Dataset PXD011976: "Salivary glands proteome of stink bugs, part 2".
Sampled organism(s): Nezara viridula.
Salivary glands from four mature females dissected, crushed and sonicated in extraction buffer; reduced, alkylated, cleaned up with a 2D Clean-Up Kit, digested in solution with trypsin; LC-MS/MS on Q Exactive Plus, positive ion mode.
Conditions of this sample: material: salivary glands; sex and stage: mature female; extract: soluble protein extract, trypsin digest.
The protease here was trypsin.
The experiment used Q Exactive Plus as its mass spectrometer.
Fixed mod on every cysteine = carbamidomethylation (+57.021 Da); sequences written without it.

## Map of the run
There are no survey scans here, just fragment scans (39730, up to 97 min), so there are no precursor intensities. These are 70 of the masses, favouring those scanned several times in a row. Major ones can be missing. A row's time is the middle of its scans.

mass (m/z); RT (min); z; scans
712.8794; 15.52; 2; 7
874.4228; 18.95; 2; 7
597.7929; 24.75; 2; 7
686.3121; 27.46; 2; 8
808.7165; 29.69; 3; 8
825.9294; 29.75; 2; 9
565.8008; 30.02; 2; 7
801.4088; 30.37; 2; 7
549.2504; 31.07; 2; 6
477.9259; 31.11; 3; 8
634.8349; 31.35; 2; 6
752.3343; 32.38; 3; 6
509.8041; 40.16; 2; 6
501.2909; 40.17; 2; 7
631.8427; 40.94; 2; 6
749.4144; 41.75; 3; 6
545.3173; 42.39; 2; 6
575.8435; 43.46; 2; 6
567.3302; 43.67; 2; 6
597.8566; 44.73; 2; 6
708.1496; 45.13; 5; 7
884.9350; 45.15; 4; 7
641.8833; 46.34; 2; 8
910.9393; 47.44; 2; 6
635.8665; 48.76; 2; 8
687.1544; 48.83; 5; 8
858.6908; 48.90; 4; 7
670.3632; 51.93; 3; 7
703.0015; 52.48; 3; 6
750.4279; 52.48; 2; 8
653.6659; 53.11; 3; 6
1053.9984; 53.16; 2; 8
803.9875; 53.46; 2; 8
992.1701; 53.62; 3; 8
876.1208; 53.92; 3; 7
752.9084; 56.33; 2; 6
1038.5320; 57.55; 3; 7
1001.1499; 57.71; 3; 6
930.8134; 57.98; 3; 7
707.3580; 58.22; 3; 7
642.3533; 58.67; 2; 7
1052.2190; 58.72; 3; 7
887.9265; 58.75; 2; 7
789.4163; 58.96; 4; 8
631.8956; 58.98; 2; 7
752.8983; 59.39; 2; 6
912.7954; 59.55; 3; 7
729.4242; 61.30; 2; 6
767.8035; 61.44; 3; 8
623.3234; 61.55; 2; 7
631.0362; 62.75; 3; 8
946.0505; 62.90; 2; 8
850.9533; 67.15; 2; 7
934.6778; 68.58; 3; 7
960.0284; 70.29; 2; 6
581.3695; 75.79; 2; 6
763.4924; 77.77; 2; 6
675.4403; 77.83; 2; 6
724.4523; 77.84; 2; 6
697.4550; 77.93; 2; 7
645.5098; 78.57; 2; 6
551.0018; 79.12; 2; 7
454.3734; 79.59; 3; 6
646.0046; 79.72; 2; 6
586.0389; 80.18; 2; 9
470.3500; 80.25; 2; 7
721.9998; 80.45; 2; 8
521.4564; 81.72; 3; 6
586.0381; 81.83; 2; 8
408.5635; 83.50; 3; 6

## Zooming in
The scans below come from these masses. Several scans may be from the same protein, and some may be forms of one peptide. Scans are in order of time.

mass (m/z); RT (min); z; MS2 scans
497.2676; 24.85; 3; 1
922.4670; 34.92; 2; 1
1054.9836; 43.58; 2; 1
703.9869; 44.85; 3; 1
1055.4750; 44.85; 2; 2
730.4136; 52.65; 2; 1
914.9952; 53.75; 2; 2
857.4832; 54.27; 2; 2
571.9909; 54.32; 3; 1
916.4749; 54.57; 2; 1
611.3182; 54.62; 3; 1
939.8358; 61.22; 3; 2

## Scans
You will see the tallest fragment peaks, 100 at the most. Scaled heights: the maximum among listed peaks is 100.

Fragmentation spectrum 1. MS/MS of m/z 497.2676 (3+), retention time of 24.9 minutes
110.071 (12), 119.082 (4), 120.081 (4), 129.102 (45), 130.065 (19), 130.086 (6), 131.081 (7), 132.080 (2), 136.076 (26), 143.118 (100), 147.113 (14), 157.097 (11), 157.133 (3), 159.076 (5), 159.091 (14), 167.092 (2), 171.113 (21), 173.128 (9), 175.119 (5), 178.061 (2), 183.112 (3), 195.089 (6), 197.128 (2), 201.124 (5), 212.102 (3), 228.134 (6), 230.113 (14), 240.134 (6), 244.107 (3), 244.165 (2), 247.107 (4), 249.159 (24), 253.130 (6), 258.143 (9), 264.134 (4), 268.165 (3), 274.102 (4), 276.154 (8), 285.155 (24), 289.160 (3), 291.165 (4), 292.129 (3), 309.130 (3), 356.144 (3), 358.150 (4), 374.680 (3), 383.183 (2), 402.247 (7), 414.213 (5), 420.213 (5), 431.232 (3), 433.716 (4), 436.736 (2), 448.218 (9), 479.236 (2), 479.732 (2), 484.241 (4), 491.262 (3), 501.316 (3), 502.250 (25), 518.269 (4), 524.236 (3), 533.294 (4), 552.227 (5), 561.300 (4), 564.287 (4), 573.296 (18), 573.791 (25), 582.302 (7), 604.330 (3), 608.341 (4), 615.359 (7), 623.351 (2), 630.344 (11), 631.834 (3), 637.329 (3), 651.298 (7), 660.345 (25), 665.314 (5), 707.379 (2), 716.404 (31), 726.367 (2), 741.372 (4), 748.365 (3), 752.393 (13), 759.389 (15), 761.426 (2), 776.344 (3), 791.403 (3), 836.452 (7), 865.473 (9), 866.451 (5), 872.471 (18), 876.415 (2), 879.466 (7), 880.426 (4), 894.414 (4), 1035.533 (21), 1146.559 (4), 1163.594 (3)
Potential peptides:
1) GLGVQYIEKPEEK (very high, 99%)
Source protein: peptidylprolyl isomerase (NEZAVI_LOCUS15234, A0A9P0HTR6)
Annotated peaks: 129.102: y1-H2O; 130.086: y1-NH3; 136.076: immonium Y; 143.118: a2; 147.113: y1; 157.097: internal-GV; 171.113: b2; 228.134: b3; 258.143: y2-H2O; 264.134: internal-QY-CO; 276.154: y2; 285.155: internal-GVQ; 292.129: internal-QY; 356.144: internal-PEE; 436.736: y7++; 448.218: internal-GVQY; 484.241: y4-H2O; 491.262: precursor-H2O+++; 502.250: y4; 518.269: y8++; 573.296: y9-H2O++; 573.791: y9-NH3++; 582.302: y9++; 630.344: y5; 631.834: y10++; 660.345: y11++; 741.372: y6-H2O; 759.389: y6; 872.471: y7; 1035.533: y8; 1146.559: y9-NH3; 1163.594: y9

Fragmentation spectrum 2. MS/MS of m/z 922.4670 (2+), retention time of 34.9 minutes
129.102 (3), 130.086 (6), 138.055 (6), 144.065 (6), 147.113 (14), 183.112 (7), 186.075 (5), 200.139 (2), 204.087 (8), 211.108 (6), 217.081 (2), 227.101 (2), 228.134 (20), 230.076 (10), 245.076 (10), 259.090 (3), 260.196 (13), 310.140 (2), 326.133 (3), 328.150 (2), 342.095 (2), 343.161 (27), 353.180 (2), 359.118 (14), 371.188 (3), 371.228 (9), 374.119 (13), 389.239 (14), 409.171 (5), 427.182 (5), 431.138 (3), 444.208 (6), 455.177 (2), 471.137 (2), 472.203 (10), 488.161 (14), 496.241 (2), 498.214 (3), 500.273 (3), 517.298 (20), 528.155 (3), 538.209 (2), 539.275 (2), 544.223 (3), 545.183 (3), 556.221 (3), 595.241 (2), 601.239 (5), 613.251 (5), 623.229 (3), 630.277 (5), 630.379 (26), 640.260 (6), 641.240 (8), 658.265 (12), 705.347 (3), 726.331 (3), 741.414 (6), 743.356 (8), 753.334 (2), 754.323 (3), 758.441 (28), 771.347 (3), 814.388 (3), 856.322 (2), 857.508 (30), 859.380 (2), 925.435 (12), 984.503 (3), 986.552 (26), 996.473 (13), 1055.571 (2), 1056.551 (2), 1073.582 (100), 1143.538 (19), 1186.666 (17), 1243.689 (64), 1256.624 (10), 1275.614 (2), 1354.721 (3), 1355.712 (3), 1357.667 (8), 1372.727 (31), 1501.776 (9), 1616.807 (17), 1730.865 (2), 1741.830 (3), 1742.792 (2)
Potential peptides:
1) INDEEGLSEVQLQEIK (very high, 99%)
Source protein: peptidylprolyl isomerase (NEZAVI_LOCUS15234, A0A9P0HTR6)
Annotated peaks: 129.102: y1-H2O; 130.086: y1-NH3; 147.113: y1; 200.139: a2; 211.108: b2-NH3; 217.081: internal-SE; 228.134: b2; 230.076: internal-ND; 245.076: internal-DE; 259.090: internal-EE; 260.196: y2; 326.133: b3-NH3; 343.161: b3; 359.118: internal-NDE; 371.228: y3-H2O; 374.119: internal-DEE; 389.239: y3; 431.138: internal-DEEG; 444.208: a4; 455.177: b4-NH3; 472.203: b4; 488.161: internal-NDEE; 500.273: y4-NH3; 517.298: y4; 630.379: y5; 640.260: b6-H2O; 641.240: b6-NH3; 658.265: b6; 741.414: y6-NH3; 743.356: a7; 753.334: b7-H2O; 754.323: b7-NH3; 758.441: y6; 771.347: b7; 857.508: y7; 986.552: y8; 1055.571: y9-H2O; 1056.551: y9-NH3; 1073.582: y9; 1186.666: y10; 1243.689: y11; 1354.721: y12-H2O; 1355.712: y12-NH3; 1372.727: y12; 1501.776: y13; 1616.807: y14

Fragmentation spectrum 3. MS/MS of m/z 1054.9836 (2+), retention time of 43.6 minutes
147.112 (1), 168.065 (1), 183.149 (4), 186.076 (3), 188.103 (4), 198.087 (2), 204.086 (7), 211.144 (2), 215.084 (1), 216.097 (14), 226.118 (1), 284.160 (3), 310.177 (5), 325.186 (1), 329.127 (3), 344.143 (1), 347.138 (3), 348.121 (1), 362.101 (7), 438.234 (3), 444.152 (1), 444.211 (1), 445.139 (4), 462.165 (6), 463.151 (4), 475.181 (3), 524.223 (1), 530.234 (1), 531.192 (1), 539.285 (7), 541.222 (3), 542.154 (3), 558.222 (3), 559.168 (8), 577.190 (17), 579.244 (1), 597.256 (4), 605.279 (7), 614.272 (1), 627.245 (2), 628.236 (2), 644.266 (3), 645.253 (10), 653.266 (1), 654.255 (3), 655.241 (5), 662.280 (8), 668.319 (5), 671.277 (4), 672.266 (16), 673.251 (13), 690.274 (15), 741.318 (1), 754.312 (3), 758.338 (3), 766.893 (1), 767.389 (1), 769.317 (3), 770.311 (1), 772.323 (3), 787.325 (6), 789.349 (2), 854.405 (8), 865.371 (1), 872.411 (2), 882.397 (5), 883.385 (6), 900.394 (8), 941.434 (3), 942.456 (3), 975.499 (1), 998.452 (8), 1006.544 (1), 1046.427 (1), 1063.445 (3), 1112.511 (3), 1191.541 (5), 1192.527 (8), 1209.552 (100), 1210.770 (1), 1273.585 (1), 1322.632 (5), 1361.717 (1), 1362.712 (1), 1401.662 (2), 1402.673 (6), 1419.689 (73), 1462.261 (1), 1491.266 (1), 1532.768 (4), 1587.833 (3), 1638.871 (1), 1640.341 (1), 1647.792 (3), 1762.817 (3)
Potential peptides:
1) NTMDDLPIPNGSWETQYK (very high, 99%)
Source protein: Deltamethrin resistance protein prag01 domain-containing protein (NEZAVI_LOCUS11374, A0A9P0MU30)
Annotated peaks: 147.112: y1; 183.149: internal-LP-CO; 188.103: a2; 198.087: b2-H2O; 211.144: internal-LP; 216.097: b2; 310.177: y2; 325.186: internal-IPN; 329.127: b3-H2O; 344.143: internal-DDL; 347.138: b3; 348.121: internal-TMD; 362.101: internal-MDD; 438.234: y3; 444.152: b4-H2O; 445.139: b4-NH3; 462.165: b4; 463.151: internal-TMDD; 475.181: internal-MDDL; 539.285: y4; 577.190: b5; 605.279: y10++; 662.280: a6; 668.319: y5; 671.277: internal-PNGSWE; 672.266: b6-H2O; 673.251: b6-NH3; 690.274: b6; 766.893: y13++; 767.389: y13++ 13C; 769.317: b7-H2O; 787.325: b7; 854.405: y6; 882.397: b8-H2O; 883.385: b8-NH3; 941.434: y7; 998.452: y8; 1112.511: y9; 1191.541: y10-H2O; 1192.527: y10-NH3; 1209.552: y10; 1322.632: y11; 1401.662: y12-H2O; 1402.673: y12-NH3; 1419.689: y12; 1532.768: y13; 1647.792: y14; 1762.817: y15

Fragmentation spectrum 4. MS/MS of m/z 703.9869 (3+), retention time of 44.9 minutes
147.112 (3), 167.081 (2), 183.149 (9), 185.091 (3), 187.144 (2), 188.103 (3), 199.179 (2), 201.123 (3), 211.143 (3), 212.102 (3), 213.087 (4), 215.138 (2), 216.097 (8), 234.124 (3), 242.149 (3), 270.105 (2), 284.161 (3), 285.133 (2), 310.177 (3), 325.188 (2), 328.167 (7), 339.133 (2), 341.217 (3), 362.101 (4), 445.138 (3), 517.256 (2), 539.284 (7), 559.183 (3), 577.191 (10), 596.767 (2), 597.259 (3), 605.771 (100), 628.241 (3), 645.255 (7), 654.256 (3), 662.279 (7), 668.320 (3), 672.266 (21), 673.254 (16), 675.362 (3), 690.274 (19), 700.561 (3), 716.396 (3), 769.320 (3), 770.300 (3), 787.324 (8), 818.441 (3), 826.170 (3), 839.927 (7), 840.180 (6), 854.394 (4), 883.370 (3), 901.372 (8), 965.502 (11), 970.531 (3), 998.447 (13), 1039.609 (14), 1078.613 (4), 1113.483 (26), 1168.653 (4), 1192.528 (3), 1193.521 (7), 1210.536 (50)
Relative to scan 3, this peptide measures about 0.99 Da heavier. Recurring here: that scan's b6, b7, y1, y2, y4, y5, y6 and y8. Shifted by that mass, divided by the ion's charge: scan 3's y9 to 1113.483, y10 to 1210.536, y10++ to 605.771.
Potential peptides:
1) NTMDDLPIPN(+0.98)GSWETQYK (high, 90%)
Source protein: Deltamethrin resistance protein prag01 domain-containing protein (NEZAVI_LOCUS11374, A0A9P0MU30)
Annotated peaks: 147.112: y1; 183.149: internal-LP-CO; 185.091: internal-PN(+0.98)-CO; 188.103: a2; 211.143: internal-LP; 213.087: internal-PN(+0.98); 216.097: b2; 310.177: y2; 362.101: internal-MDD; 445.138: b4-NH3; 539.284: y4; 559.183: b5-H2O; 577.191: b5; 596.767: y10-H2O++; 597.259: y10-NH3++; 605.771: y10++; 662.279: a6; 668.320: y5; 672.266: b6-H2O; 673.254: b6-NH3; 690.274: b6; 769.320: b7-H2O; 770.300: b7-NH3; 787.324: b7; 854.394: y6; 998.447: y8; 1113.483: y9; 1192.528: y10-H2O; 1210.536: y10

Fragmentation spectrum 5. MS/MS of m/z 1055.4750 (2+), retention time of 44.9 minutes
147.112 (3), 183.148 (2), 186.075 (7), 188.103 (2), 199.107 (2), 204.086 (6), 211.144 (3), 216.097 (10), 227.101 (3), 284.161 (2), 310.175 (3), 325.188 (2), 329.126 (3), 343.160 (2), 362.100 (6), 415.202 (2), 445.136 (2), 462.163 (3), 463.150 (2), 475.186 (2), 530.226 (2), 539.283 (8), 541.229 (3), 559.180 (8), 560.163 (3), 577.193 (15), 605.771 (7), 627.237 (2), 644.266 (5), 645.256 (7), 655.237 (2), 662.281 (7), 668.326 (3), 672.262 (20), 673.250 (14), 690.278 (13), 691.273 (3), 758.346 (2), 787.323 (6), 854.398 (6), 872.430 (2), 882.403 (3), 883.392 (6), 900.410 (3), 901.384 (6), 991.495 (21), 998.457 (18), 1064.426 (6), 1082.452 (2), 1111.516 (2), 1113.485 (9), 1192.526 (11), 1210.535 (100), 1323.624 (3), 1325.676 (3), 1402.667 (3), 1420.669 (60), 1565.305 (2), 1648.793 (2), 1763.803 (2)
Same neutral mass as scan 4, in a different charge state and at about the same time. Shared peaks include scan 4's y2, y4, y5, y6, y8, y9, y10 and y10++.
Potential peptides:
1) NTMDDLPIPN(+0.98)GSWETQYK (very high, 99%)
Source protein: Deltamethrin resistance protein prag01 domain-containing protein (NEZAVI_LOCUS11374, A0A9P0MU30)
Annotated peaks: 147.112: y1; 183.148: internal-LP-CO; 188.103: a2; 211.144: internal-LP; 216.097: b2; 310.175: y2; 329.126: b3-H2O; 362.100: internal-MDD; 445.136: b4-NH3; 462.163: b4; 463.150: internal-TMDD; 475.186: internal-MDDL; 539.283: y4; 559.180: b5-H2O; 560.163: b5-NH3; 577.193: b5; 605.771: y10++; 662.281: a6; 668.326: y5; 672.262: b6-H2O; 673.250: b6-NH3; 690.278: b6; 787.323: b7; 854.398: y6; 882.403: y15++; 883.392: b8-NH3; 900.410: b8; 998.457: y8; 1113.485: y9; 1192.526: y10-H2O; 1210.535: y10; 1323.624: y11; 1402.667: y12-H2O; 1420.669: y12; 1648.793: y14; 1763.803: y15

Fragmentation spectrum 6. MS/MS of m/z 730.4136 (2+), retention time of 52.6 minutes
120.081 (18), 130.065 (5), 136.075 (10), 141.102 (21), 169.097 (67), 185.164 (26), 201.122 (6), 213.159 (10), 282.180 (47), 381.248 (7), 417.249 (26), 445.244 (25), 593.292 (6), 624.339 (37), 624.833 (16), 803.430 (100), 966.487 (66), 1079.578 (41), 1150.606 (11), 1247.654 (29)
Potential peptides:
1) VLPALYPLFDSPK (very high, 99%)
Source protein: SOSS complex subunit A homolog (NEZAVI_LOCUS14640, A0A9P0HR73)
Annotated peaks: 120.081: immonium F; 136.075: immonium Y; 141.102: internal-PA-CO; 169.097: internal-PA; 185.164: a2; 213.159: b2; 282.180: internal-LPA; 381.248: b4; 445.244: internal-PALY; 593.292: y5; 624.339: y11++; 803.430: y7; 966.487: y8; 1079.578: y9; 1150.606: y10; 1247.654: y11

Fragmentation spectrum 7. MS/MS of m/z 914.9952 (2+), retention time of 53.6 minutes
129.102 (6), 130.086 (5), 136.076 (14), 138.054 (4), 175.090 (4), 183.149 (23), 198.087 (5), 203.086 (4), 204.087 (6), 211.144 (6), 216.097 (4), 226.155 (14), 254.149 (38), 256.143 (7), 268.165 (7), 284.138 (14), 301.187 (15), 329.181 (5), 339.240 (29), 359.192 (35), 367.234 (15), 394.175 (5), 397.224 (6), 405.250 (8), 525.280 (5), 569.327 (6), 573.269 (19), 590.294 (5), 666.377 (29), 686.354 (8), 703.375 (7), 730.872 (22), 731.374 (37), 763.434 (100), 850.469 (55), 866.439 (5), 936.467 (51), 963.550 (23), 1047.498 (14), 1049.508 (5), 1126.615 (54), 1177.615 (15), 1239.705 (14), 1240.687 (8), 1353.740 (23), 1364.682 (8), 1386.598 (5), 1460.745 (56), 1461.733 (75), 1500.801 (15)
Potential peptides:
1) ASGLFNLYISPPPLPKD (very high, 99%)
Source protein: Deltamethrin resistance protein prag01 domain-containing protein (NEZAVI_LOCUS11374, A0A9P0MU30)
Annotated peaks: 136.076: immonium Y; 183.149: internal-PL-CO; 198.087: b3-H2O; 211.144: internal-PL; 216.097: b3; 226.155: internal-PK; 301.187: a4; 329.181: b4; 339.240: internal-LPK; 359.192: y3; 405.250: internal-PPPL; 569.327: y5; 573.269: b6-NH3; 590.294: b6; 666.377: y6; 686.354: b7-NH3; 703.375: b7; 763.434: y7; 850.469: y8; 866.439: b8; 963.550: y9; 1126.615: y10; 1239.705: y11; 1353.740: y12; 1500.801: y13

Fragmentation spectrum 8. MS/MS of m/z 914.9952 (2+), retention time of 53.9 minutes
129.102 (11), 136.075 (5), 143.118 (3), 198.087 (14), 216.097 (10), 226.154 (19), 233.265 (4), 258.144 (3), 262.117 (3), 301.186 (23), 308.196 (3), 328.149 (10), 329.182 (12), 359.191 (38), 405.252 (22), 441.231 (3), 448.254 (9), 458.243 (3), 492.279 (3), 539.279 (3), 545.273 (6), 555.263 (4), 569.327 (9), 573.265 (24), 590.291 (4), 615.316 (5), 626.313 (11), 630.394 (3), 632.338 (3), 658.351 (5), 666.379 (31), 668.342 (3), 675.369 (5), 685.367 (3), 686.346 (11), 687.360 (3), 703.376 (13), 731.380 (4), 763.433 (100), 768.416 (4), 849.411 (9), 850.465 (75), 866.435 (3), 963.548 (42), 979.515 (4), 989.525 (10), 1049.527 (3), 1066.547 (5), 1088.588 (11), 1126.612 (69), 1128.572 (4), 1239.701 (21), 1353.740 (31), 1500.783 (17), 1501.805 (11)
Same precursor as scan 7 and at about the same time. Recurring here: that scan's y5, y6, y7, y8, y9, y10, y11 and y12.
Potential peptides:
1) ASGLFNLYISPPPLPKD (very high, 99%)
Source protein: Deltamethrin resistance protein prag01 domain-containing protein (NEZAVI_LOCUS11374, A0A9P0MU30)
Annotated peaks: 136.075: immonium Y; 198.087: b3-H2O; 216.097: b3; 226.154: internal-PK; 258.144: internal-SGL; 262.117: internal-FN; 301.186: a4; 308.196: internal-PPL; 329.182: b4; 359.191: y3; 458.243: b5-H2O; 569.327: y5; 573.265: b6-NH3; 590.291: b6; 630.394: internal-PPPLPK; 666.379: y6; 685.367: b7-H2O; 686.346: b7-NH3; 703.376: b7; 763.433: y7; 849.411: b8-NH3; 850.465: y8; 866.435: b8; 963.548: y9; 979.515: b9; 1049.527: b10-NH3; 1066.547: b10; 1126.612: y10; 1239.701: y11; 1353.740: y12

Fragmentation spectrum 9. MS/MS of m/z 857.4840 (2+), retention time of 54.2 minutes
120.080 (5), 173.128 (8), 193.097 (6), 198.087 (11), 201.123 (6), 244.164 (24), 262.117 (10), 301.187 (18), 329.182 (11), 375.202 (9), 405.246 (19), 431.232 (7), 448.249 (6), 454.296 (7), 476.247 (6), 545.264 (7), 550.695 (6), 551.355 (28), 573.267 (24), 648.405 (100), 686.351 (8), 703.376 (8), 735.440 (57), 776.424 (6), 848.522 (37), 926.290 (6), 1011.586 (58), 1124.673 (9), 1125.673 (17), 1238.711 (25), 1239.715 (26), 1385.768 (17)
Against scan 7, this peptide measures about 115.02 Da lighter. Recurring here: scan 7's b4 and b7. Moved by the same mass: that scan's y3 to 244.164 (y2 here), y5 to 454.296 (y4 here), y6 to 551.355 (y5 here), y7 to 648.405 (y6 here), y8 to 735.440 (y7 here).
Potential peptides:
1) ASGLFNLYISPPPLPK (very high, 99%)
Source protein: Deltamethrin resistance protein prag01 domain-containing protein (NEZAVI_LOCUS11374, A0A9P0MU30)
Annotated peaks: 120.080: immonium F; 173.128: internal-IS-CO; 198.087: b3-H2O; 201.123: internal-IS; 244.164: y2; 262.117: internal-FN; 301.187: a4; 329.182: b4; 375.202: internal-LFN; 405.246: internal-PPPL; 454.296: y4; 476.247: b5; 551.355: y5; 573.267: b6-NH3; 648.405: y6; 686.351: b7-NH3; 703.376: b7; 735.440: y7; 848.522: y8; 1011.586: y9; 1124.673: y10; 1238.711: y11; 1239.715: y11 13C; 1385.768: y12

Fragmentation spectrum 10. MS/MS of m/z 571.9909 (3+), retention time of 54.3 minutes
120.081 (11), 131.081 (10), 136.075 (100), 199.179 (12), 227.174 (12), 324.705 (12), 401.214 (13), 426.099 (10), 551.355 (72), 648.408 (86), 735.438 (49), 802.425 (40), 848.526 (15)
Same neutral mass as scan 9, in a different charge state and at about the same time. Shared peaks include that scan's y5, y6, y7 and y8.
Potential peptides:
1) ASGLFNLYISPPPLPK (high, 90%)
Source protein: Deltamethrin resistance protein prag01 domain-containing protein (NEZAVI_LOCUS11374, A0A9P0MU30)
Annotated peaks: 120.081: immonium F; 131.081: a2; 136.075: immonium Y; 324.705: y6++; 551.355: y5; 648.408: y6; 735.438: y7; 848.526: y8

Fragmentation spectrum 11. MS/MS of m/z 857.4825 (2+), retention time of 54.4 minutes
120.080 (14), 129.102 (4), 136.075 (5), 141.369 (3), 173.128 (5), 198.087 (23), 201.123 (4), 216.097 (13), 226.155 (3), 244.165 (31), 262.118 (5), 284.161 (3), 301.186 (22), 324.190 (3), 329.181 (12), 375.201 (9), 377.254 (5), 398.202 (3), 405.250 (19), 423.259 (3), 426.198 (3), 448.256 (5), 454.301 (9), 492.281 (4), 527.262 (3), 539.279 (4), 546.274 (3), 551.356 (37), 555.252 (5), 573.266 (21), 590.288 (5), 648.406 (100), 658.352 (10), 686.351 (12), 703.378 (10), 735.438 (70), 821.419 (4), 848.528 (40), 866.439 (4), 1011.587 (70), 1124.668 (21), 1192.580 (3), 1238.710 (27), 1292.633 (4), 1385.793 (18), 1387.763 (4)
The same neutral mass as scan 10, at another charge and at about the same time. Recurring here: scan 10's y5, y6, y7 and y8.
Potential peptides:
1) ASGLFNLYISPPPLPK (very high, 99%)
Source protein: Deltamethrin resistance protein prag01 domain-containing protein (NEZAVI_LOCUS11374, A0A9P0MU30)
Annotated peaks: 120.080: immonium F; 129.102: y1-H2O; 136.075: immonium Y; 173.128: internal-IS-CO; 198.087: b3-H2O; 201.123: internal-IS; 216.097: b3; 226.155: y2-H2O; 244.165: y2; 262.118: internal-FN; 301.186: a4; 329.181: b4; 375.201: internal-LFN; 405.250: internal-PPPL; 454.301: y4; 551.356: y5; 573.266: b6-NH3; 590.288: b6; 648.406: y6; 686.351: b7-NH3; 703.378: b7; 735.438: y7; 848.528: y8; 866.439: b8; 1011.587: y9; 1124.668: y10; 1238.710: y11; 1385.793: y12

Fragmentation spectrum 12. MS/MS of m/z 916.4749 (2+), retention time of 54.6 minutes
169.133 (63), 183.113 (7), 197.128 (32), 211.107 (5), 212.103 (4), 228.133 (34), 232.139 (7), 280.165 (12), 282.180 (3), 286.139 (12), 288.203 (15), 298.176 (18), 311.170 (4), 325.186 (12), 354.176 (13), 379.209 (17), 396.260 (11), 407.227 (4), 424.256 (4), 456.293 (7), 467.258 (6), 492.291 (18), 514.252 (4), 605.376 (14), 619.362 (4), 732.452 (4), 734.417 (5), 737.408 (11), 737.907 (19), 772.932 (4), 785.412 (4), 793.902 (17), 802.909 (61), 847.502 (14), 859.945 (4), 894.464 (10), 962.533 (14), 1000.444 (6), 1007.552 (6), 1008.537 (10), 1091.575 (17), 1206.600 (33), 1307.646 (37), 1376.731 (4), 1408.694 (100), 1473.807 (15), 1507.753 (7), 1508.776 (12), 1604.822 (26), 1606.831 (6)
Potential peptides:
1) LNPVTTDEDLEILFGR (very high, 99%)
Source protein: peptidylprolyl isomerase (NEZAVI_LOCUS15234, A0A9P0HTR6)
Annotated peaks: 169.133: internal-PV-CO; 197.128: internal-PV; 211.107: b2-NH3; 212.103: internal-NP; 228.133: b2; 232.139: y2; 280.165: internal-PVT-H2O; 298.176: internal-PVT; 311.170: internal-NPV; 325.186: b3; 379.209: y3; 396.260: a4; 407.227: b4-NH3; 424.256: b4; 492.291: y4; 514.252: internal-PVTTD; 605.376: y5; 734.417: y6; 793.902: y14-H2O++; 802.909: y14++; 847.502: y7; 962.533: y8; 1091.575: y9; 1206.600: y10; 1307.646: y11; 1408.694: y12; 1507.753: y13; 1604.822: y14

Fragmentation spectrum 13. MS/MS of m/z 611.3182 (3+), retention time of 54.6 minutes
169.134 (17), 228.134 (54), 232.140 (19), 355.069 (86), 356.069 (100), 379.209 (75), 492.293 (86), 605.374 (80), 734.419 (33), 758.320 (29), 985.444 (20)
Same neutral mass as scan 12, at another charge and at about the same time. Recurring here: scan 12's b2, y2, y3, y4, y5 and y6.
Potential peptides:
1) LNPVTTDEDLEILFGR (high, 90%)
Source protein: peptidylprolyl isomerase (NEZAVI_LOCUS15234, A0A9P0HTR6)
Annotated peaks: 228.134: b2; 232.140: y2; 379.209: y3; 492.293: y4; 605.374: y5; 734.419: y6; 985.444: b9

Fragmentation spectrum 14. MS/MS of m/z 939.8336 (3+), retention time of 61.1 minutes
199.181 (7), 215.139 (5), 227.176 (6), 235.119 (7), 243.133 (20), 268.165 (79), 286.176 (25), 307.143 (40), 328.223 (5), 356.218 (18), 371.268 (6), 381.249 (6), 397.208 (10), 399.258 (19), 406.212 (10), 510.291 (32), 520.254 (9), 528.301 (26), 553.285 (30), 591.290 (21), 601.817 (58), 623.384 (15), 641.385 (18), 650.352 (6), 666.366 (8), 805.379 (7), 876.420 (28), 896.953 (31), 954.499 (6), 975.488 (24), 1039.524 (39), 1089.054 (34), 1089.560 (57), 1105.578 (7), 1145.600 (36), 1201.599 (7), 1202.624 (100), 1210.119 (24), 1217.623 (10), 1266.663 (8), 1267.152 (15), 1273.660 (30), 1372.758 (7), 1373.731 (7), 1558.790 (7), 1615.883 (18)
Potential peptides:
1) ATILEIVGDLPHADVAPPENVLFVCK (very high, 99%)
Source protein: peptidylprolyl isomerase (NEZAVI_LOCUS15234, A0A9P0HTR6)
Annotated peaks: 199.181: internal-IL-CO; 215.139: internal-TI; 227.176: internal-IL; 235.119: internal-PH; 243.133: internal-LE; 268.165: b3-H2O; 286.176: b3; 307.143: y2; 328.223: internal-TIL; 356.218: internal-ILE; 371.268: a4; 381.249: b4-H2O; 399.258: b4; 406.212: y3; 510.291: b5-H2O; 520.254: internal-PHADV; 528.301: b5; 553.285: y4; 591.290: internal-PHADVA; 601.817: y10++; 623.384: b6-H2O; 641.385: b6; 650.352: internal-PPENVL; 666.366: y5; 896.953: y16++; 1039.524: y19++; 1089.054: y20++; 1089.560: y20++ 13C; 1105.578: y9; 1145.600: y21++; 1201.599: y22-NH3++; 1202.624: y10; 1210.119: y22++; 1266.663: y23++; 1273.660: y11; 1373.731: y25++; 1558.790: y14; 1615.883: b16

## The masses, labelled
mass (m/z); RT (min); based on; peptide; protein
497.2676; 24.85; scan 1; GLGVQYIEKPEEK; peptidylprolyl isomerase (A0A9P0HTR6)
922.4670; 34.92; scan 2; INDEEGLSEVQLQEIK; peptidylprolyl isomerase (A0A9P0HTR6)
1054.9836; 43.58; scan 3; NTMDDLPIPNGSWETQYK; Deltamethrin resistance protein prag01 domain-containing protein (A0A9P0MU30)
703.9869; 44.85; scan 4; NTMDDLPIPN(+0.98)GSWETQYK; Deltamethrin resistance protein prag01 domain-containing protein (A0A9P0MU30)
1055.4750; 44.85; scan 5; NTMDDLPIPN(+0.98)GSWETQYK; Deltamethrin resistance protein prag01 domain-containing protein (A0A9P0MU30)
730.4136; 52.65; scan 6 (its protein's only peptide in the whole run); VLPALYPLFDSPK; SOSS complex subunit A homolog (A0A9P0HR73) (rests on one peptide)
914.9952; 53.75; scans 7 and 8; ASGLFNLYISPPPLPKD; Deltamethrin resistance protein prag01 domain-containing protein (A0A9P0MU30)
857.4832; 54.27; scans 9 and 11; ASGLFNLYISPPPLPK; Deltamethrin resistance protein prag01 domain-containing protein (A0A9P0MU30)
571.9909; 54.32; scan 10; ASGLFNLYISPPPLPK; Deltamethrin resistance protein prag01 domain-containing protein (A0A9P0MU30)
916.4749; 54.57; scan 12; LNPVTTDEDLEILFGR; peptidylprolyl isomerase (A0A9P0HTR6)
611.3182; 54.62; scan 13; LNPVTTDEDLEILFGR; peptidylprolyl isomerase (A0A9P0HTR6)
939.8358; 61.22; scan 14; ATILEIVGDLPHADVAPPENVLFVCK; peptidylprolyl isomerase (A0A9P0HTR6)

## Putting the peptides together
- Scans 1, 2, 12, 13 and 14: 4 peptides of peptidylprolyl isomerase (NEZAVI_LOCUS15234, A0A9P0HTR6). These scans cover residues 196-211, 220-261 and 327-339 of its 759 residues.
- Scans 3, 4, 5, 7, 8, 9, 10 and 11: 3 peptides of Deltamethrin resistance protein prag01 domain-containing protein (NEZAVI_LOCUS11374, A0A9P0MU30). These scans cover residues 34-51 and 77-93 of its 93 residues.